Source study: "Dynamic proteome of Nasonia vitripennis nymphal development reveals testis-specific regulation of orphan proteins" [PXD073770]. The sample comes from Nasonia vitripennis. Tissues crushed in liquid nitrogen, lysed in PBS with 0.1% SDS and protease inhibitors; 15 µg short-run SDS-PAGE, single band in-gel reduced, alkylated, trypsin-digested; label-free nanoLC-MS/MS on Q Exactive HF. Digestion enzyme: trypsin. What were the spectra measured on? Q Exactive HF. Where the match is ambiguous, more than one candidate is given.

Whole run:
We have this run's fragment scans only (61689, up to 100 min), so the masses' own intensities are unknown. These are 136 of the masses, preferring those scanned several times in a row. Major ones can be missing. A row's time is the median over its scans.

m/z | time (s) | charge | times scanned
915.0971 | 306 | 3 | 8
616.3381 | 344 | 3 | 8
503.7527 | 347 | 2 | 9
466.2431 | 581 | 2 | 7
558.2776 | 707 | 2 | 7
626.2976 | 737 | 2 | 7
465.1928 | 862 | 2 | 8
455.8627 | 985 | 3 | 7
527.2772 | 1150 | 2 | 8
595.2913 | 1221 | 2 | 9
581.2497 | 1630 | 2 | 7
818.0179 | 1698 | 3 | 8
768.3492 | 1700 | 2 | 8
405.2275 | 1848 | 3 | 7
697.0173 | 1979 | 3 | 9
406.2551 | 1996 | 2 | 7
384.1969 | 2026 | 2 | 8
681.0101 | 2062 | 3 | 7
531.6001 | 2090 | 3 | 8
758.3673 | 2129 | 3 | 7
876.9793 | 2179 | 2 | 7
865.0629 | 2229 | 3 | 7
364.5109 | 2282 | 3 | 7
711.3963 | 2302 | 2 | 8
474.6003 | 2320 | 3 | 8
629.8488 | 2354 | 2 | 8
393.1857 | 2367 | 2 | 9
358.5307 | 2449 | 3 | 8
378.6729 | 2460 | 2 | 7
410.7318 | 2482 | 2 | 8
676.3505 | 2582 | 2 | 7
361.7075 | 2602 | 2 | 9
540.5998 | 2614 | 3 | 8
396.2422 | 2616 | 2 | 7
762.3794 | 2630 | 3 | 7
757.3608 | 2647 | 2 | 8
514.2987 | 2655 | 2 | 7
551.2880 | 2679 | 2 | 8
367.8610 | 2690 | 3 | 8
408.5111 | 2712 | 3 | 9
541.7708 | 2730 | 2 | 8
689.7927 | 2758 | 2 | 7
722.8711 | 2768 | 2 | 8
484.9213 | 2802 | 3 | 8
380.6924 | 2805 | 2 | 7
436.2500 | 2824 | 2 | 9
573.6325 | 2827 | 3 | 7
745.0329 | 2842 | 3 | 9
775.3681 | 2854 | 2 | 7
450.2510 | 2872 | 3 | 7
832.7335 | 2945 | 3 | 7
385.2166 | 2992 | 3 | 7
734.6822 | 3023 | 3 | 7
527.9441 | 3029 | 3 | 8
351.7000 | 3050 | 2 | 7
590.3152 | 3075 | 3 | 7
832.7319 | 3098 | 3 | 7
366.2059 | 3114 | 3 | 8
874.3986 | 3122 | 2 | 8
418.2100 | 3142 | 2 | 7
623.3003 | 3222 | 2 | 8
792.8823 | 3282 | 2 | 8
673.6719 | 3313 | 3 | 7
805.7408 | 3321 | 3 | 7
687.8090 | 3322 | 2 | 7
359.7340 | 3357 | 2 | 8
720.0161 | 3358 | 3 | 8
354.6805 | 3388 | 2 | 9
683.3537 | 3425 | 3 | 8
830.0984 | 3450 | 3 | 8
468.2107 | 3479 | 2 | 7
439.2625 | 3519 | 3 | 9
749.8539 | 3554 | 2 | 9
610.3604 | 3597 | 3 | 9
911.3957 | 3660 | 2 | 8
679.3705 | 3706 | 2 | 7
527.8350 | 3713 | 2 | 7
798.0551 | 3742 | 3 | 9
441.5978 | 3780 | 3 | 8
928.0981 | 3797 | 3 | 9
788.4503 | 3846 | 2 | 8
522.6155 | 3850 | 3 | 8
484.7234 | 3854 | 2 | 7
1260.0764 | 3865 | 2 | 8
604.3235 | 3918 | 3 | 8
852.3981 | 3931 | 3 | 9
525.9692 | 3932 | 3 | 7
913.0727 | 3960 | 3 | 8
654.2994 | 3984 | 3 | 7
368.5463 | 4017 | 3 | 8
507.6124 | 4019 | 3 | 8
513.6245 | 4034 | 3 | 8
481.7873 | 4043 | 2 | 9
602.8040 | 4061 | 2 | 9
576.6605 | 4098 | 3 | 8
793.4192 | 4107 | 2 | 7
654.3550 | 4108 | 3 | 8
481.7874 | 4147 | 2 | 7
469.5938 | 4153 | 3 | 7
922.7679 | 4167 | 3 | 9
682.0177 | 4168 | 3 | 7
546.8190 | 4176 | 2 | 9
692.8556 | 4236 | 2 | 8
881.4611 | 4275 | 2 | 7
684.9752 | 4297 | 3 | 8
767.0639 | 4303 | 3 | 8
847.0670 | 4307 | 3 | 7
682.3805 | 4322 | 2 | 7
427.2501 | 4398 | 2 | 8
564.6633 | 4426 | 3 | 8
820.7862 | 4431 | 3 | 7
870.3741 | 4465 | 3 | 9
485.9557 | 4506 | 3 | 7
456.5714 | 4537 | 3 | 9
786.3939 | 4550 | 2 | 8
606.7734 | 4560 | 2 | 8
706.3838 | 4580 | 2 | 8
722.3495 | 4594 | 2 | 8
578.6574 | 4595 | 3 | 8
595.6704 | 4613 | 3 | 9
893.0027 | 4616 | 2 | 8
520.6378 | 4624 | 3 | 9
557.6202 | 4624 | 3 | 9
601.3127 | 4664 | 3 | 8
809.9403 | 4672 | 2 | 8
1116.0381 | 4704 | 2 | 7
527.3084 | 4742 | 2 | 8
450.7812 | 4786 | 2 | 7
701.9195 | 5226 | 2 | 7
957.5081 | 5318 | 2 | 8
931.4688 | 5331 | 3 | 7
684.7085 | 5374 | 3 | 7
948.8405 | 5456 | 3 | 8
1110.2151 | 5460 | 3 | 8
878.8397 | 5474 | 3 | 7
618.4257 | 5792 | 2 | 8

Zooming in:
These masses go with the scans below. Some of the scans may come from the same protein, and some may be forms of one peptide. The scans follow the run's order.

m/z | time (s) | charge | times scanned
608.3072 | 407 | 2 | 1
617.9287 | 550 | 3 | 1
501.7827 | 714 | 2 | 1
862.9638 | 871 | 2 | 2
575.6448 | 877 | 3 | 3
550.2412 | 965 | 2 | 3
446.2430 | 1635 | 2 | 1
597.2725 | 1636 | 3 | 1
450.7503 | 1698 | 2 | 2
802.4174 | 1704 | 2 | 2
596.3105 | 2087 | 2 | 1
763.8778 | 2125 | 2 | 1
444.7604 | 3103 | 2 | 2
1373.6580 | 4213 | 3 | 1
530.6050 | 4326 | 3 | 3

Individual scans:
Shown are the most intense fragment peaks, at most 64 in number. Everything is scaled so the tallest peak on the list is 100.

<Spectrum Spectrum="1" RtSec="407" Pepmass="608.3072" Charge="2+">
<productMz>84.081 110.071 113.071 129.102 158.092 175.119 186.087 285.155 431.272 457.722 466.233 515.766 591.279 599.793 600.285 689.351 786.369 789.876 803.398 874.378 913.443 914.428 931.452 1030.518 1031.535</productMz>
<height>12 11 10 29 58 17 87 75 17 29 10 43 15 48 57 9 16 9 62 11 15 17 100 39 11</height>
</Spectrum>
Leading candidate: NAVQNEEQRK
Certainty: 99%
Not ruled out: nothing close
Protein: C2H2-type domain-containing protein (A0A7M7H6M0)
Fragment annotation: 431.27 y3; 689.35 y5; 803.40 y6; 931.45 y7; 466.23 y7 2+; 1030.52 y8; 515.77 y8 2+; 186.09 b2; 285.16 b3; 129.10 y1-H2O; 786.37 y6-NH3; 913.44 y7-H2O; 914.43 y7-NH3; 457.72 y7-NH3 2+; 158.09 a2; 599.79 p-NH3 2+; 84.08 imm(K-NH3)

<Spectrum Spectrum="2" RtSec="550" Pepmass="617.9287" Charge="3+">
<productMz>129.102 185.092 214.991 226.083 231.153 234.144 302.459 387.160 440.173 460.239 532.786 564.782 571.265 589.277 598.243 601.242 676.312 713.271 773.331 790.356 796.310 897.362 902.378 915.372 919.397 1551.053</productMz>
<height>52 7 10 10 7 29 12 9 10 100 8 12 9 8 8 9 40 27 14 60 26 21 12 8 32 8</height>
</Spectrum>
Leading candidate: EGDDKADTTENSEPESK
Certainty: 90%
Not ruled out: nothing close
Protein: C2H2-type domain-containing protein (A0A7M7H6M0)
Fragment annotation: 234.14 y2; 460.24 y4; 589.28 y5; 676.31 y6; 790.36 y7; 919.40 y8; 129.10 y1-H2O; 571.27 y5-H2O; 773.33 y7-NH3; 902.38 y8-NH3; 598.24 b6-H2O; 713.27 b7-H2O; 915.37 b9-H2O

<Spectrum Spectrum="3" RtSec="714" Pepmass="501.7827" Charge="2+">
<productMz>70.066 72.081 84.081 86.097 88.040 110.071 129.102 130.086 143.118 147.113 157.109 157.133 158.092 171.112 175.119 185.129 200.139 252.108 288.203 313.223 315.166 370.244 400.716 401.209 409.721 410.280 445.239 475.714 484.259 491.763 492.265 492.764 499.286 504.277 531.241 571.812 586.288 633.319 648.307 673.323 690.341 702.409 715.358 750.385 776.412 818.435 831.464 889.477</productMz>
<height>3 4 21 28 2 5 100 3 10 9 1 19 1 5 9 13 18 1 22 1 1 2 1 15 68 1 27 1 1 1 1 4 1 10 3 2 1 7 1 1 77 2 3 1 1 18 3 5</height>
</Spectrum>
Leading candidate: LAKGESEIR
Certainty: 99%
Not ruled out: nothing close
Protein: C2H2-type domain-containing protein (A0A7M7H6M0)
Fragment annotation: 175.12 y1; 288.20 y2; 504.28 y4; 633.32 y5; 690.34 y6; 818.44 y7; 409.72 y7 2+; 889.48 y8; 445.24 y8 2+; 185.13 b2; 313.22 b3; 370.24 b4; 499.29 b5; 715.36 b7; 157.11 y1-H2O; 158.09 y1-NH3; 400.72 y7-H2O 2+; 401.21 y7-NH3 2+; 157.13 a2; 200.14 internal AK; 315.17 internal KGE; 84.08 imm(K-NH3); 86.10 imm(L/I)

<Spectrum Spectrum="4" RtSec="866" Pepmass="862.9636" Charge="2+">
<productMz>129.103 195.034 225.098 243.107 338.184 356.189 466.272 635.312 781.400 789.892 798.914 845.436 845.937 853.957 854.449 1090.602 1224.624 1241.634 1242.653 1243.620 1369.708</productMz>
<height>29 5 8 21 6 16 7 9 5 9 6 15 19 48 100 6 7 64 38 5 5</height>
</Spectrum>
Leading candidate: QNIKPQRPQPYNNK
Certainty: 90%
Not ruled out: nothing close
Protein: C2H2-type domain-containing protein (A0A7M7H6M0)
Fragment annotation: 635.31 y5; 1241.63 y10; 1369.71 y11; 798.91 y13 2+; 243.11 b2; 356.19 b3; 1090.60 b9; 789.89 b13 2+; 129.10 y1-H2O; 1224.62 y10-NH3; 225.10 b2-H2O; 338.18 b3-H2O; 466.27 b4-H2O; 781.40 b13-NH3 2+; 853.96 p-H2O 2+; 854.45 p-NH3 2+

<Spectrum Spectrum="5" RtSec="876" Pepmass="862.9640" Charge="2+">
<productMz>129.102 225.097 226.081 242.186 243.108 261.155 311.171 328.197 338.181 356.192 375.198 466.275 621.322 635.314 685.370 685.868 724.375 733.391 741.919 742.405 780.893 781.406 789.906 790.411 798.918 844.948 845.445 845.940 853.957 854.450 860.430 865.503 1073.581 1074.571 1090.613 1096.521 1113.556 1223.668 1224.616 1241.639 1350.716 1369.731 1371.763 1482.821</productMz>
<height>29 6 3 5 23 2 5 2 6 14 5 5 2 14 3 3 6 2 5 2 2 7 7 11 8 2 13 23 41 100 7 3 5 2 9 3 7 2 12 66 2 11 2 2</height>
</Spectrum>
Same precursor as scan 4 and at about the same time. Shared peaks include scan 4's b2, b3, b9, b13 2+, y5, y10 and y11.
Leading candidate: QNIKPQRPQPYNNK
Certainty: 99%
Not ruled out: nothing close
Protein: C2H2-type domain-containing protein (A0A7M7H6M0)
Fragment annotation: 261.16 y2; 375.20 y3; 635.31 y5; 860.43 y7; 1241.64 y10; 621.32 y10 2+; 1369.73 y11; 685.37 y11 2+; 1482.82 y12; 741.92 y12 2+; 243.11 b2; 356.19 b3; 865.50 b7; 1090.61 b9; 1350.72 b11; 789.91 b13 2+; 129.10 y1-H2O; 1224.62 y10-NH3; 733.39 y12-NH3 2+; 790.41 y13-NH3 2+; 225.10 b2-H2O; 226.08 b2-NH3; 338.18 b3-H2O; 466.28 b4-H2O; 1073.58 b9-NH3; 724.38 b12-NH3 2+; 328.20 a3; 853.96 p-H2O 2+; 854.45 p-NH3 2+; 242.19 internal IK; 685.87 y11 2+ isotope

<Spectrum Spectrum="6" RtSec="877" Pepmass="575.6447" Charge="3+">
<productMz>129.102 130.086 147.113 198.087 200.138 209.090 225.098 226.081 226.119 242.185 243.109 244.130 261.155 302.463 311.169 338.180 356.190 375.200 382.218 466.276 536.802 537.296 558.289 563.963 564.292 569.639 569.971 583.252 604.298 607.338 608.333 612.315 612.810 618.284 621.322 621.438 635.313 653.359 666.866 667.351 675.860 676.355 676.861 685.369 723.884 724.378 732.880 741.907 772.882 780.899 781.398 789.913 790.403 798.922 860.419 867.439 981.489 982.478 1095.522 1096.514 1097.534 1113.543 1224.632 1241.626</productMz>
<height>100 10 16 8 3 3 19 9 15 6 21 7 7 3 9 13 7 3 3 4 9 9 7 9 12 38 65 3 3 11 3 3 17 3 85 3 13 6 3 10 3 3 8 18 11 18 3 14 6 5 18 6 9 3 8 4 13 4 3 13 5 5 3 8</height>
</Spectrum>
Same neutral mass as scan 4, at another charge and at about the same time. The peaks in common include scan 4's b2, b3, y5, y10 and y13 2+.
Leading candidate: QNIKPQRPQPYNNK
Certainty: 99%
Not ruled out: nothing close
Protein: C2H2-type domain-containing protein (A0A7M7H6M0)
Fragment annotation: 147.11 y1; 261.16 y2; 375.20 y3; 635.31 y5; 860.42 y7; 1241.63 y10; 621.32 y10 2+; 685.37 y11 2+; 741.91 y12 2+; 798.92 y13 2+; 243.11 b2; 356.19 b3; 675.86 b11 2+; 732.88 b12 2+; 789.91 b13 2+; 129.10 y1-H2O; 130.09 y1-NH3; 244.13 y2-NH3; 618.28 y5-NH3; 564.29 y9-NH3 2+; 1224.63 y10-NH3; 612.81 y10-NH3 2+; 676.86 y11-NH3 2+; 225.10 b2-H2O; 226.08 b2-NH3; 338.18 b3-H2O; 466.28 b4-H2O; 536.80 b9-H2O 2+; 537.30 b9-NH3 2+; 666.87 b11-H2O 2+; 667.35 b11-NH3 2+; 723.88 b12-H2O 2+; 724.38 b12-NH3 2+; 780.90 b13-H2O 2+; 781.40 b13-NH3 2+; 569.64 p-H2O 3+; 569.97 p-NH3 3+; 226.12 internal PQ; 242.19 internal IK; 382.22 internal PQR

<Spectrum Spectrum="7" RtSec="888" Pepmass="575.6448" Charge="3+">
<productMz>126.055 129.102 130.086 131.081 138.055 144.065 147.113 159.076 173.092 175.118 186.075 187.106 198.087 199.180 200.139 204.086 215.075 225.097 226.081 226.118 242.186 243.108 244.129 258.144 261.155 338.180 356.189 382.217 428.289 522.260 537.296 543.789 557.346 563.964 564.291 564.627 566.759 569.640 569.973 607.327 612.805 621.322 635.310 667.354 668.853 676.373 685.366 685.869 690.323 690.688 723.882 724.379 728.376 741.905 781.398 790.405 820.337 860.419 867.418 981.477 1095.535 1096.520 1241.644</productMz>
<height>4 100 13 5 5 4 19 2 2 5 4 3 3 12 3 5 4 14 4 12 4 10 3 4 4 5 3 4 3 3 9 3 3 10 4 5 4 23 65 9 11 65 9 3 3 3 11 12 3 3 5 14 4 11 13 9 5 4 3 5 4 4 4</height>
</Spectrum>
Same neutral mass as scan 4, at another charge and at about the same time. The peaks in common include that scan's b2, b3, y5 and y10.
Leading candidate: QNIKPQRPQPYNNK
Certainty: 99%
Not ruled out: nothing close
Protein: C2H2-type domain-containing protein (A0A7M7H6M0)
Fragment annotation: 147.11 y1; 261.16 y2; 131.08 y2 2+; 635.31 y5; 860.42 y7; 1241.64 y10; 621.32 y10 2+; 685.37 y11 2+; 741.91 y12 2+; 243.11 b2; 356.19 b3; 129.10 y1-H2O; 130.09 y1-NH3; 244.13 y2-NH3; 564.29 y9-NH3 2+; 612.81 y10-NH3 2+; 790.41 y13-NH3 2+; 225.10 b2-H2O; 226.08 b2-NH3; 338.18 b3-H2O; 537.30 b9-NH3 2+; 667.35 b11-NH3 2+; 723.88 b12-H2O 2+; 724.38 b12-NH3 2+; 781.40 b13-NH3 2+; 569.64 p-H2O 3+; 569.97 p-NH3 3+; 226.12 internal PQ; 242.19 internal IK; 382.22 internal PQR; 607.33 internal PQRPQ; 685.87 y11 2+ isotope

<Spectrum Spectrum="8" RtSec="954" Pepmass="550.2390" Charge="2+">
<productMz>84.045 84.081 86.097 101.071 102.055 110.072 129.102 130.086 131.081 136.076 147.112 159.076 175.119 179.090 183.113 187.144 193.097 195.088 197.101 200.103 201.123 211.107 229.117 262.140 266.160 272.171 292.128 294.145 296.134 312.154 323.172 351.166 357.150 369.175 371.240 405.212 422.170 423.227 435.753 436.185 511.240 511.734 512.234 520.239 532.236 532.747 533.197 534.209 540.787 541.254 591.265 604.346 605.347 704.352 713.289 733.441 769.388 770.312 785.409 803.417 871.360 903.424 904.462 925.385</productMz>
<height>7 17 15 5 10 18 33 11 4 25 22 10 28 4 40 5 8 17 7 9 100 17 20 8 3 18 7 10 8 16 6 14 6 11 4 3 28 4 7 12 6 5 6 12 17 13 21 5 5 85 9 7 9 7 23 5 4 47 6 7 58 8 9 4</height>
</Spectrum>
Leading candidate: EVTGYQC(+57.02)DK
Certainty: 99%
Not ruled out: nothing close
Protein: C2H2-type domain-containing protein (A0A7M7H6M0)
Fragment annotation: 147.11 y1; 262.14 y2; 422.17 y3; 713.29 y5; 357.15 y5 2+; 770.31 y6; 871.36 y7; 436.19 y7 2+; 229.12 b2; 129.10 y1-H2O; 130.09 y1-NH3; 533.20 y4-NH3; 211.11 b2-H2O; 312.15 b3-H2O; 369.18 b4-H2O; 532.24 b5-H2O; 102.06 a1; 201.12 a2; 131.08 internal TG-CO; 159.08 internal TG; 292.13 internal YQ; 84.05 imm(E-H2O); 84.08 imm(K-NH3); 101.07 imm(Q); 136.08 imm(Y)

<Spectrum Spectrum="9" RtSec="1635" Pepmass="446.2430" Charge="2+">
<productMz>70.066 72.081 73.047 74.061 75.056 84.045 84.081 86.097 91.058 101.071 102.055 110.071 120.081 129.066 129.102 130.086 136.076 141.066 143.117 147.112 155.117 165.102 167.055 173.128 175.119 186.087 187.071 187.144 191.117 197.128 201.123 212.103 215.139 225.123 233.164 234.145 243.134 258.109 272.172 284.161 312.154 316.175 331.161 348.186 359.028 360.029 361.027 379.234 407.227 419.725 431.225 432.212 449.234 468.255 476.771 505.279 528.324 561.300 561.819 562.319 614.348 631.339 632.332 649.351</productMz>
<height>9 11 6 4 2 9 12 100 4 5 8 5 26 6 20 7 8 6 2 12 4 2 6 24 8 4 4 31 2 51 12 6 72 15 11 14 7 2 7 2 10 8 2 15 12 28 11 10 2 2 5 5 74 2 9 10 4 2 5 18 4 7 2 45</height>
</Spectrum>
Leading candidate: ELSLTNSK
Certainty: 99%
Not ruled out: nothing close
Protein: C2H2-type domain-containing protein (A0A7M7H6M0)
Fragment annotation: 147.11 y1; 234.15 y2; 348.19 y3; 449.23 y4; 225.12 y4 2+; 562.32 y5; 649.35 y6; 243.13 b2; 129.10 y1-H2O; 130.09 y1-NH3; 331.16 y3-NH3; 431.23 y4-H2O; 432.21 y4-NH3; 631.34 y6-H2O; 316.18 y6-H2O 2+; 312.15 b3-H2O; 102.06 a1; 215.14 a2; 173.13 internal LS-CO; 201.12 internal LS; 74.06 imm(T); 84.05 imm(E-H2O); 84.08 imm(K-NH3); 86.10 imm(L/I)

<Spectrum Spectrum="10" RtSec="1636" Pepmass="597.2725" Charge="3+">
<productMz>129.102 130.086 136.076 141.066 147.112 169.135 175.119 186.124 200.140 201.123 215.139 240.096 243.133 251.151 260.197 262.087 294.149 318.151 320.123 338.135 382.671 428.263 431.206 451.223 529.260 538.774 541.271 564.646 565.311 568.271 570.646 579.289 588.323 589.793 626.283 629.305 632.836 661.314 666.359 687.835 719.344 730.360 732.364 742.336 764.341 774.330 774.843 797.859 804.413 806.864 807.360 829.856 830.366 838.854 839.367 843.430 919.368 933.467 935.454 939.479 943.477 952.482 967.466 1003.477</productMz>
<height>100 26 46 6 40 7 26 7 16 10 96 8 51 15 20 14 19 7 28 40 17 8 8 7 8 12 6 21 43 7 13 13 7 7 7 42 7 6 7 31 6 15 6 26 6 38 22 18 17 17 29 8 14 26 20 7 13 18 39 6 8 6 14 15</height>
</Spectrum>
Leading candidate: IEYDEHC(+57.02)LTPTHM(+15.99)K
Certainty: 90%
Not ruled out: nothing close
Protein: C2H2-type domain-containing protein (A0A7M7H6M0)
Fragment annotation: 147.11 y1; 294.15 y2; 431.21 y3; 629.31 y5; 730.36 y6; 843.43 y7; 1003.48 y8; 774.33 y12 2+; 838.85 y13 2+; 243.13 b2; 129.10 y1-H2O; 130.09 y1-NH3; 565.31 y5-CH4SO; 666.36 y6-CH4SO; 626.28 y10-H2O 2+; 742.34 y12-CH4SO 2+; 829.86 y13-H2O 2+; 215.14 a2; 136.08 imm(Y)

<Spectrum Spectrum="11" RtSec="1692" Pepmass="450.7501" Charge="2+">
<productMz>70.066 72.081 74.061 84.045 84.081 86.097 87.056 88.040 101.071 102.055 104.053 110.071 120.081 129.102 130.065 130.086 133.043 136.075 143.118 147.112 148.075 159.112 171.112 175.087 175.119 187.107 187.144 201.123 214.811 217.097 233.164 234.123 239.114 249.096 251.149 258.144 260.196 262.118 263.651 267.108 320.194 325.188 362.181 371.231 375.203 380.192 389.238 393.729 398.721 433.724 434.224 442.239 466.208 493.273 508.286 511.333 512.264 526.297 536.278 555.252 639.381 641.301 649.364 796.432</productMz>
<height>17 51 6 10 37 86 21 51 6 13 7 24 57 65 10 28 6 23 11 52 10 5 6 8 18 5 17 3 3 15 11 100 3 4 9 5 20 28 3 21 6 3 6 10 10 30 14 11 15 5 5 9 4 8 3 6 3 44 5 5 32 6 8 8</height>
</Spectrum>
Leading candidate: NFIHEIK
Certainty: 99%
Not ruled out: nothing close
Protein: C2H2-type domain-containing protein (A0A7M7H6M0)
Fragment annotation: 147.11 y1; 260.20 y2; 389.24 y3; 526.30 y4; 263.65 y4 2+; 639.38 y5; 320.19 y5 2+; 393.73 y6 2+; 262.12 b2; 375.20 b3; 512.26 b4; 641.30 b5; 129.10 y1-H2O; 130.09 y1-NH3; 371.23 y3-H2O; 508.29 y4-H2O; 87.06 a1; 234.12 a2; 442.24 p-NH3 2+; 239.11 internal HE-CO; 249.10 internal HE-H2O; 251.15 internal IH; 267.11 internal HE; 362.18 internal IHE-H2O; 380.19 internal IHE; 493.27 internal IHEI; 84.05 imm(E-H2O); 84.08 imm(K-NH3); 86.10 imm(L/I); 102.06 imm(E); 110.07 imm(H); 120.08 imm(F)

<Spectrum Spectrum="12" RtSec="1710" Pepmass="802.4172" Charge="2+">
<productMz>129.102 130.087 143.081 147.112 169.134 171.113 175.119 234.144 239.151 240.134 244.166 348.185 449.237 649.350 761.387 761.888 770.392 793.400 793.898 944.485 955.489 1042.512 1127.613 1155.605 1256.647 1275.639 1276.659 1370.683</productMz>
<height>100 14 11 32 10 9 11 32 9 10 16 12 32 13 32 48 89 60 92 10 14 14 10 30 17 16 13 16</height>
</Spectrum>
Relative to scan 9, this peptide measures about 712.35 Da heavier. The peaks in common include scan 9's y1, y2, y3, y4 and y6. Shifted by that mass: that scan's b2 to 955.49 (b8 here).
Leading candidate: VAEEQRELSLTNSK
Certainty: 99%
Not ruled out: nothing close
Protein: C2H2-type domain-containing protein (A0A7M7H6M0)
Fragment annotation: 147.11 y1; 234.14 y2; 348.19 y3; 449.24 y4; 649.35 y6; 171.11 b2; 955.49 b8; 1042.51 b9; 1155.61 b10; 1256.65 b11; 1370.68 b12; 129.10 y1-H2O; 130.09 y1-NH3; 793.40 p-H2O 2+; 793.90 p-NH3 2+

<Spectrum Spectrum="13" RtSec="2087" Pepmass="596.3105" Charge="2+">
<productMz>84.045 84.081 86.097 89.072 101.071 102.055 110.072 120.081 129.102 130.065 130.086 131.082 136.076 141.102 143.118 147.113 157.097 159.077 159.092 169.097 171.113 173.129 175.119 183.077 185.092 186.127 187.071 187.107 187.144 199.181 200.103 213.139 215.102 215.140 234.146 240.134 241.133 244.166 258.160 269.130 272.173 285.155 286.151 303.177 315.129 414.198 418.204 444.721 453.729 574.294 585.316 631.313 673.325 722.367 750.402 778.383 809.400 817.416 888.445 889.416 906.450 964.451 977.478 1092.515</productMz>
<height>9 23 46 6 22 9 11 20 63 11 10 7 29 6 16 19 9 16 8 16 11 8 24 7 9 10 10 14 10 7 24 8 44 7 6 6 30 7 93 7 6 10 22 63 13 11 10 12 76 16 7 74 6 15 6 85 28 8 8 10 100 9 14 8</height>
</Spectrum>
Leading candidate: ASAYTLGANAPR
Certainty: 60%
Not ruled out: nothing close
Protein: Uncharacterized protein (100118316, A0A7M7ITS4), if the peptide is right
Fragment annotation: 175.12 y1; 272.17 y2; 585.32 y6; 159.08 b2; 131.08 a2; 86.10 imm(L/I); 136.08 imm(Y)
Probable second peptide in the scan: VDAQFGGVDQR, charge 2, m/z 596.29; its peaks: 215.10 b2; 303.18 y2; 414.20 b4; 418.20 y3; 574.29 y5; 631.31 y6; 778.38 y7; 977.48 y9

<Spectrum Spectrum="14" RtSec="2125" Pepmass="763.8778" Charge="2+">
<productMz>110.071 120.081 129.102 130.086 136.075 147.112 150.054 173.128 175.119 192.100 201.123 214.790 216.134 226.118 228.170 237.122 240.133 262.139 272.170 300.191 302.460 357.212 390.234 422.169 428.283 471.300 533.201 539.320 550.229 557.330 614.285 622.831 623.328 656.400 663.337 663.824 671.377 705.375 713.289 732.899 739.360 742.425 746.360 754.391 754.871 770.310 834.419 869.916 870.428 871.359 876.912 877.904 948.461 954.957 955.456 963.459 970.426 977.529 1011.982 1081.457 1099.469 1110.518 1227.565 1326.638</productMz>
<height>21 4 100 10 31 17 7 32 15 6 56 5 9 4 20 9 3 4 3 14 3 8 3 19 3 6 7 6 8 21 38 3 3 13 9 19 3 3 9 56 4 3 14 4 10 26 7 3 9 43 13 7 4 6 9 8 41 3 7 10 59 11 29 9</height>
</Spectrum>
Against scan 8, the neutral mass is about 427.28 Da heavier. The peaks in common include that scan's y1, y2, y3, y5, y6 and y7. Moved by the same mass: that scan's b2 to 656.40 (b6 here).
Leading candidate: SLVKEVTGYQC(+57.02)DK
Certainty: 99%
Not ruled out: nothing close
Protein: C2H2-type domain-containing protein (A0A7M7H6M0)
Fragment annotation: 147.11 y1; 262.14 y2; 422.17 y3; 550.23 y4; 713.29 y5; 770.31 y6; 871.36 y7; 970.43 y8; 1099.47 y9; 1227.57 y10; 614.29 y10 2+; 1326.64 y11; 663.82 y11 2+; 201.12 b2; 300.19 b3; 428.28 b4; 557.33 b5; 656.40 b6; 977.53 b9; 129.10 y1-H2O; 130.09 y1-NH3; 533.20 y4-NH3; 1081.46 y9-H2O; 539.32 b5-H2O; 173.13 a2; 754.87 p-H2O 2+; 228.17 internal VK; 357.21 internal VKE; 136.08 imm(Y)

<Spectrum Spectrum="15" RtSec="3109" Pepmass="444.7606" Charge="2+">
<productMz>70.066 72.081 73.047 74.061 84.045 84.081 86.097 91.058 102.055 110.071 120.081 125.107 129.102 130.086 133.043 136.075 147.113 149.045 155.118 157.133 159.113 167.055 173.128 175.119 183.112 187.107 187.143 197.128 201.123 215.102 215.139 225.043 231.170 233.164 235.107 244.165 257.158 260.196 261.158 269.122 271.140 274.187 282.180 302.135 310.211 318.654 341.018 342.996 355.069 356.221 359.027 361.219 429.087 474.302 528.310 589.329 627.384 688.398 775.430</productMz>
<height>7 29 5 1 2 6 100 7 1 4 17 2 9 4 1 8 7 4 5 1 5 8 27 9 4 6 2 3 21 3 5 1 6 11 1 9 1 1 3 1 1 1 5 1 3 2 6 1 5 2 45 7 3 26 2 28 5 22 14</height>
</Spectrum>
Leading candidate: LSVDLSVR
Certainty: 99%
Not ruled out: nothing close
Protein: C2H2-type domain-containing protein (A0A7M7H6M0)
Fragment annotation: 175.12 y1; 274.19 y2; 361.22 y3; 474.30 y4; 589.33 y5; 688.40 y6; 775.43 y7; 201.12 b2; 257.16 y2-NH3; 183.11 b2-H2O; 282.18 b3-H2O; 173.13 a2; 159.11 internal SV-CO; 187.11 internal SV; 215.10 internal VD; 302.14 internal SVD; 72.08 imm(V); 86.10 imm(L/I)

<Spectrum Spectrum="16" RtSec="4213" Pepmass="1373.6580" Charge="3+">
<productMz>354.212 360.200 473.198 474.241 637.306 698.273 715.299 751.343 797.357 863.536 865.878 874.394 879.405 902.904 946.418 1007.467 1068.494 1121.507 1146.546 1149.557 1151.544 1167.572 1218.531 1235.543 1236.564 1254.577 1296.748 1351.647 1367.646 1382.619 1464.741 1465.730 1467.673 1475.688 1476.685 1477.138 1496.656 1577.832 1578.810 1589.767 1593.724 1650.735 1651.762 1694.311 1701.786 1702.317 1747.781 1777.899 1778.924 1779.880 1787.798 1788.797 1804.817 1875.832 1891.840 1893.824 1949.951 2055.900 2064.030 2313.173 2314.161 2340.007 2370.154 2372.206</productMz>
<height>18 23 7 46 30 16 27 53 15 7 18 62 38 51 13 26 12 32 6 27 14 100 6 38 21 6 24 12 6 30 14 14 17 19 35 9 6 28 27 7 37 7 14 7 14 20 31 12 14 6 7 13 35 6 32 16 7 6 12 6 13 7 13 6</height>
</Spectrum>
Leading candidate: TQQDNQPQKVPSLLSLGNN(+0.98)YSGPGPNFNNQQNYNQGR with an M+1 precursor
Certainty: 35%
Not ruled out: TQQDNQPQKVPSLLSLGN(+0.98)NYSGPGPNFNNQQNYNQGR with an M+1 precursor 30%; TQQDNQPQKVPSLLSLGNNYSGPGPNFNNQQNYNQGR with an M+2 precursor 25%
Either deamidation, or the instrument picked a heavier isotope.
Protein: C2H2-type domain-containing protein (A0A7M7H6M0)
Fragment annotation under the best match: 360.20 y3; 474.24 y4; 637.31 y5; 751.34 y6; 879.41 y7; 1007.47 y8; 1121.51 y9; 1235.54 y10; 1382.62 y11; 1496.66 y12; 1593.72 y13; 797.36 y13 2+; 1650.74 y14; 1747.78 y15; 874.39 y15 2+; 1804.82 y16; 902.90 y16 2+; 1891.84 y17; 946.42 y17 2+; 1589.77 y29 2+; 1702.32 y31 2+; 473.20 b4; 715.30 b6; 1068.49 b9; 1167.57 b10; 1351.65 b12; 1464.74 b13; 1577.83 b14; 2064.03 b19; 2314.16 b21; 1218.53 y10-NH3; 865.88 y15-NH3 2+; 1787.80 y16-NH3; 1467.67 y27-NH3 2+; 698.27 b6-NH3; 1149.56 b10-H2O; 1367.65 p-NH3 3+; 354.21 internal PQK; 1788.80 y16-NH3 isotope

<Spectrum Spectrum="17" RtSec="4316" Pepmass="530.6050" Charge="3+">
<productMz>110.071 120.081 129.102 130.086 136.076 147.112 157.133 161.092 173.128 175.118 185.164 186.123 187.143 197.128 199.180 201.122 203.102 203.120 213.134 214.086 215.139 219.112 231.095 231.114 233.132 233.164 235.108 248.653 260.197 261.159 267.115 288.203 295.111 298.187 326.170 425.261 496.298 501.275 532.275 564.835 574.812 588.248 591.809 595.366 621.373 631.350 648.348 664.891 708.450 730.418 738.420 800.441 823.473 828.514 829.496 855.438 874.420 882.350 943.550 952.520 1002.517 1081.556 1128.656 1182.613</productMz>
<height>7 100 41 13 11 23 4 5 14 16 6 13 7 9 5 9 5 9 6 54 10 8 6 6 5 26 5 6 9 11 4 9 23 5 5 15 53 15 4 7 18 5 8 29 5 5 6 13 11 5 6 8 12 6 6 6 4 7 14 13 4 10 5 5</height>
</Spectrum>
Leading candidate: FM(+15.99)LTEEDLVAHLR
Certainty: 99%
Not ruled out: nothing close
Protein: C2H2-type domain-containing protein (A0A7M7H6M0)
Fragment annotation: 175.12 y1; 288.20 y2; 425.26 y3; 213.13 y3 2+; 496.30 y4; 248.65 y4 2+; 595.37 y5; 298.19 y5 2+; 708.45 y6; 823.47 y7; 952.52 y8; 1081.56 y9; 1182.61 y10; 591.81 y10 2+; 648.35 y11 2+; 295.11 b2; 882.35 b7; 532.28 y9-H2O 2+; 231.11 b2-CH4SO; 267.12 a2; 187.14 internal LT-CO; 197.13 internal LT-H2O; 203.10 internal TE-CO; 215.14 internal LT; 231.10 internal TE; 110.07 imm(H); 120.08 imm(F)

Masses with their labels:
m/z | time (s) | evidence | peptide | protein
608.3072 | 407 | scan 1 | NAVQNEEQRK | C2H2-type domain-containing protein (A0A7M7H6M0)
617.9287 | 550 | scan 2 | EGDDKADTTENSEPESK | C2H2-type domain-containing protein (A0A7M7H6M0)
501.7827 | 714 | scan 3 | LAKGESEIR | C2H2-type domain-containing protein (A0A7M7H6M0)
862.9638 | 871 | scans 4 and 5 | QNIKPQRPQPYNNK | C2H2-type domain-containing protein (A0A7M7H6M0)
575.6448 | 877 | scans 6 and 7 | QNIKPQRPQPYNNK | C2H2-type domain-containing protein (A0A7M7H6M0)
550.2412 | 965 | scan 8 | EVTGYQC(+57.02)DK | C2H2-type domain-containing protein (A0A7M7H6M0)
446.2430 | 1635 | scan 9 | ELSLTNSK | C2H2-type domain-containing protein (A0A7M7H6M0)
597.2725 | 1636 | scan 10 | IEYDEHC(+57.02)LTPTHM(+15.99)K | C2H2-type domain-containing protein (A0A7M7H6M0)
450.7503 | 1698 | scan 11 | NFIHEIK | C2H2-type domain-containing protein (A0A7M7H6M0)
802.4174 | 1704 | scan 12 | VAEEQRELSLTNSK | C2H2-type domain-containing protein (A0A7M7H6M0)
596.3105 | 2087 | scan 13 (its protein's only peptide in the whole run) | ASAYTLGANAPR (uncertain) | Uncharacterized protein (A0A7M7ITS4), if the peptide is right (rests on one peptide)
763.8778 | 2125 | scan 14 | SLVKEVTGYQC(+57.02)DK | C2H2-type domain-containing protein (A0A7M7H6M0)
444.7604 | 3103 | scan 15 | LSVDLSVR | C2H2-type domain-containing protein (A0A7M7H6M0)
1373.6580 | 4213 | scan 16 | TQQDNQPQKVPSLLSLGNN(+0.98)YSGPGPNFNNQQNYNQGR with an M+1 precursor (uncertain) | C2H2-type domain-containing protein (A0A7M7H6M0)
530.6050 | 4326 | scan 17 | FM(+15.99)LTEEDLVAHLR | C2H2-type domain-containing protein (A0A7M7H6M0)

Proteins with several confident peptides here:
- Scans 1, 2, 3, 4, 5, 6, 7, 8, 9, 10, 11, 12, 14, 15, 16 and 17: 13 peptides of C2H2-type domain-containing protein (A0A7M7H6M0). These scans cover residues 97-133, 141-154, 344-357, 363-370, 415-438, 445-453, 514-526, 530-542, 549-555 and 573-589 of its 704 residues.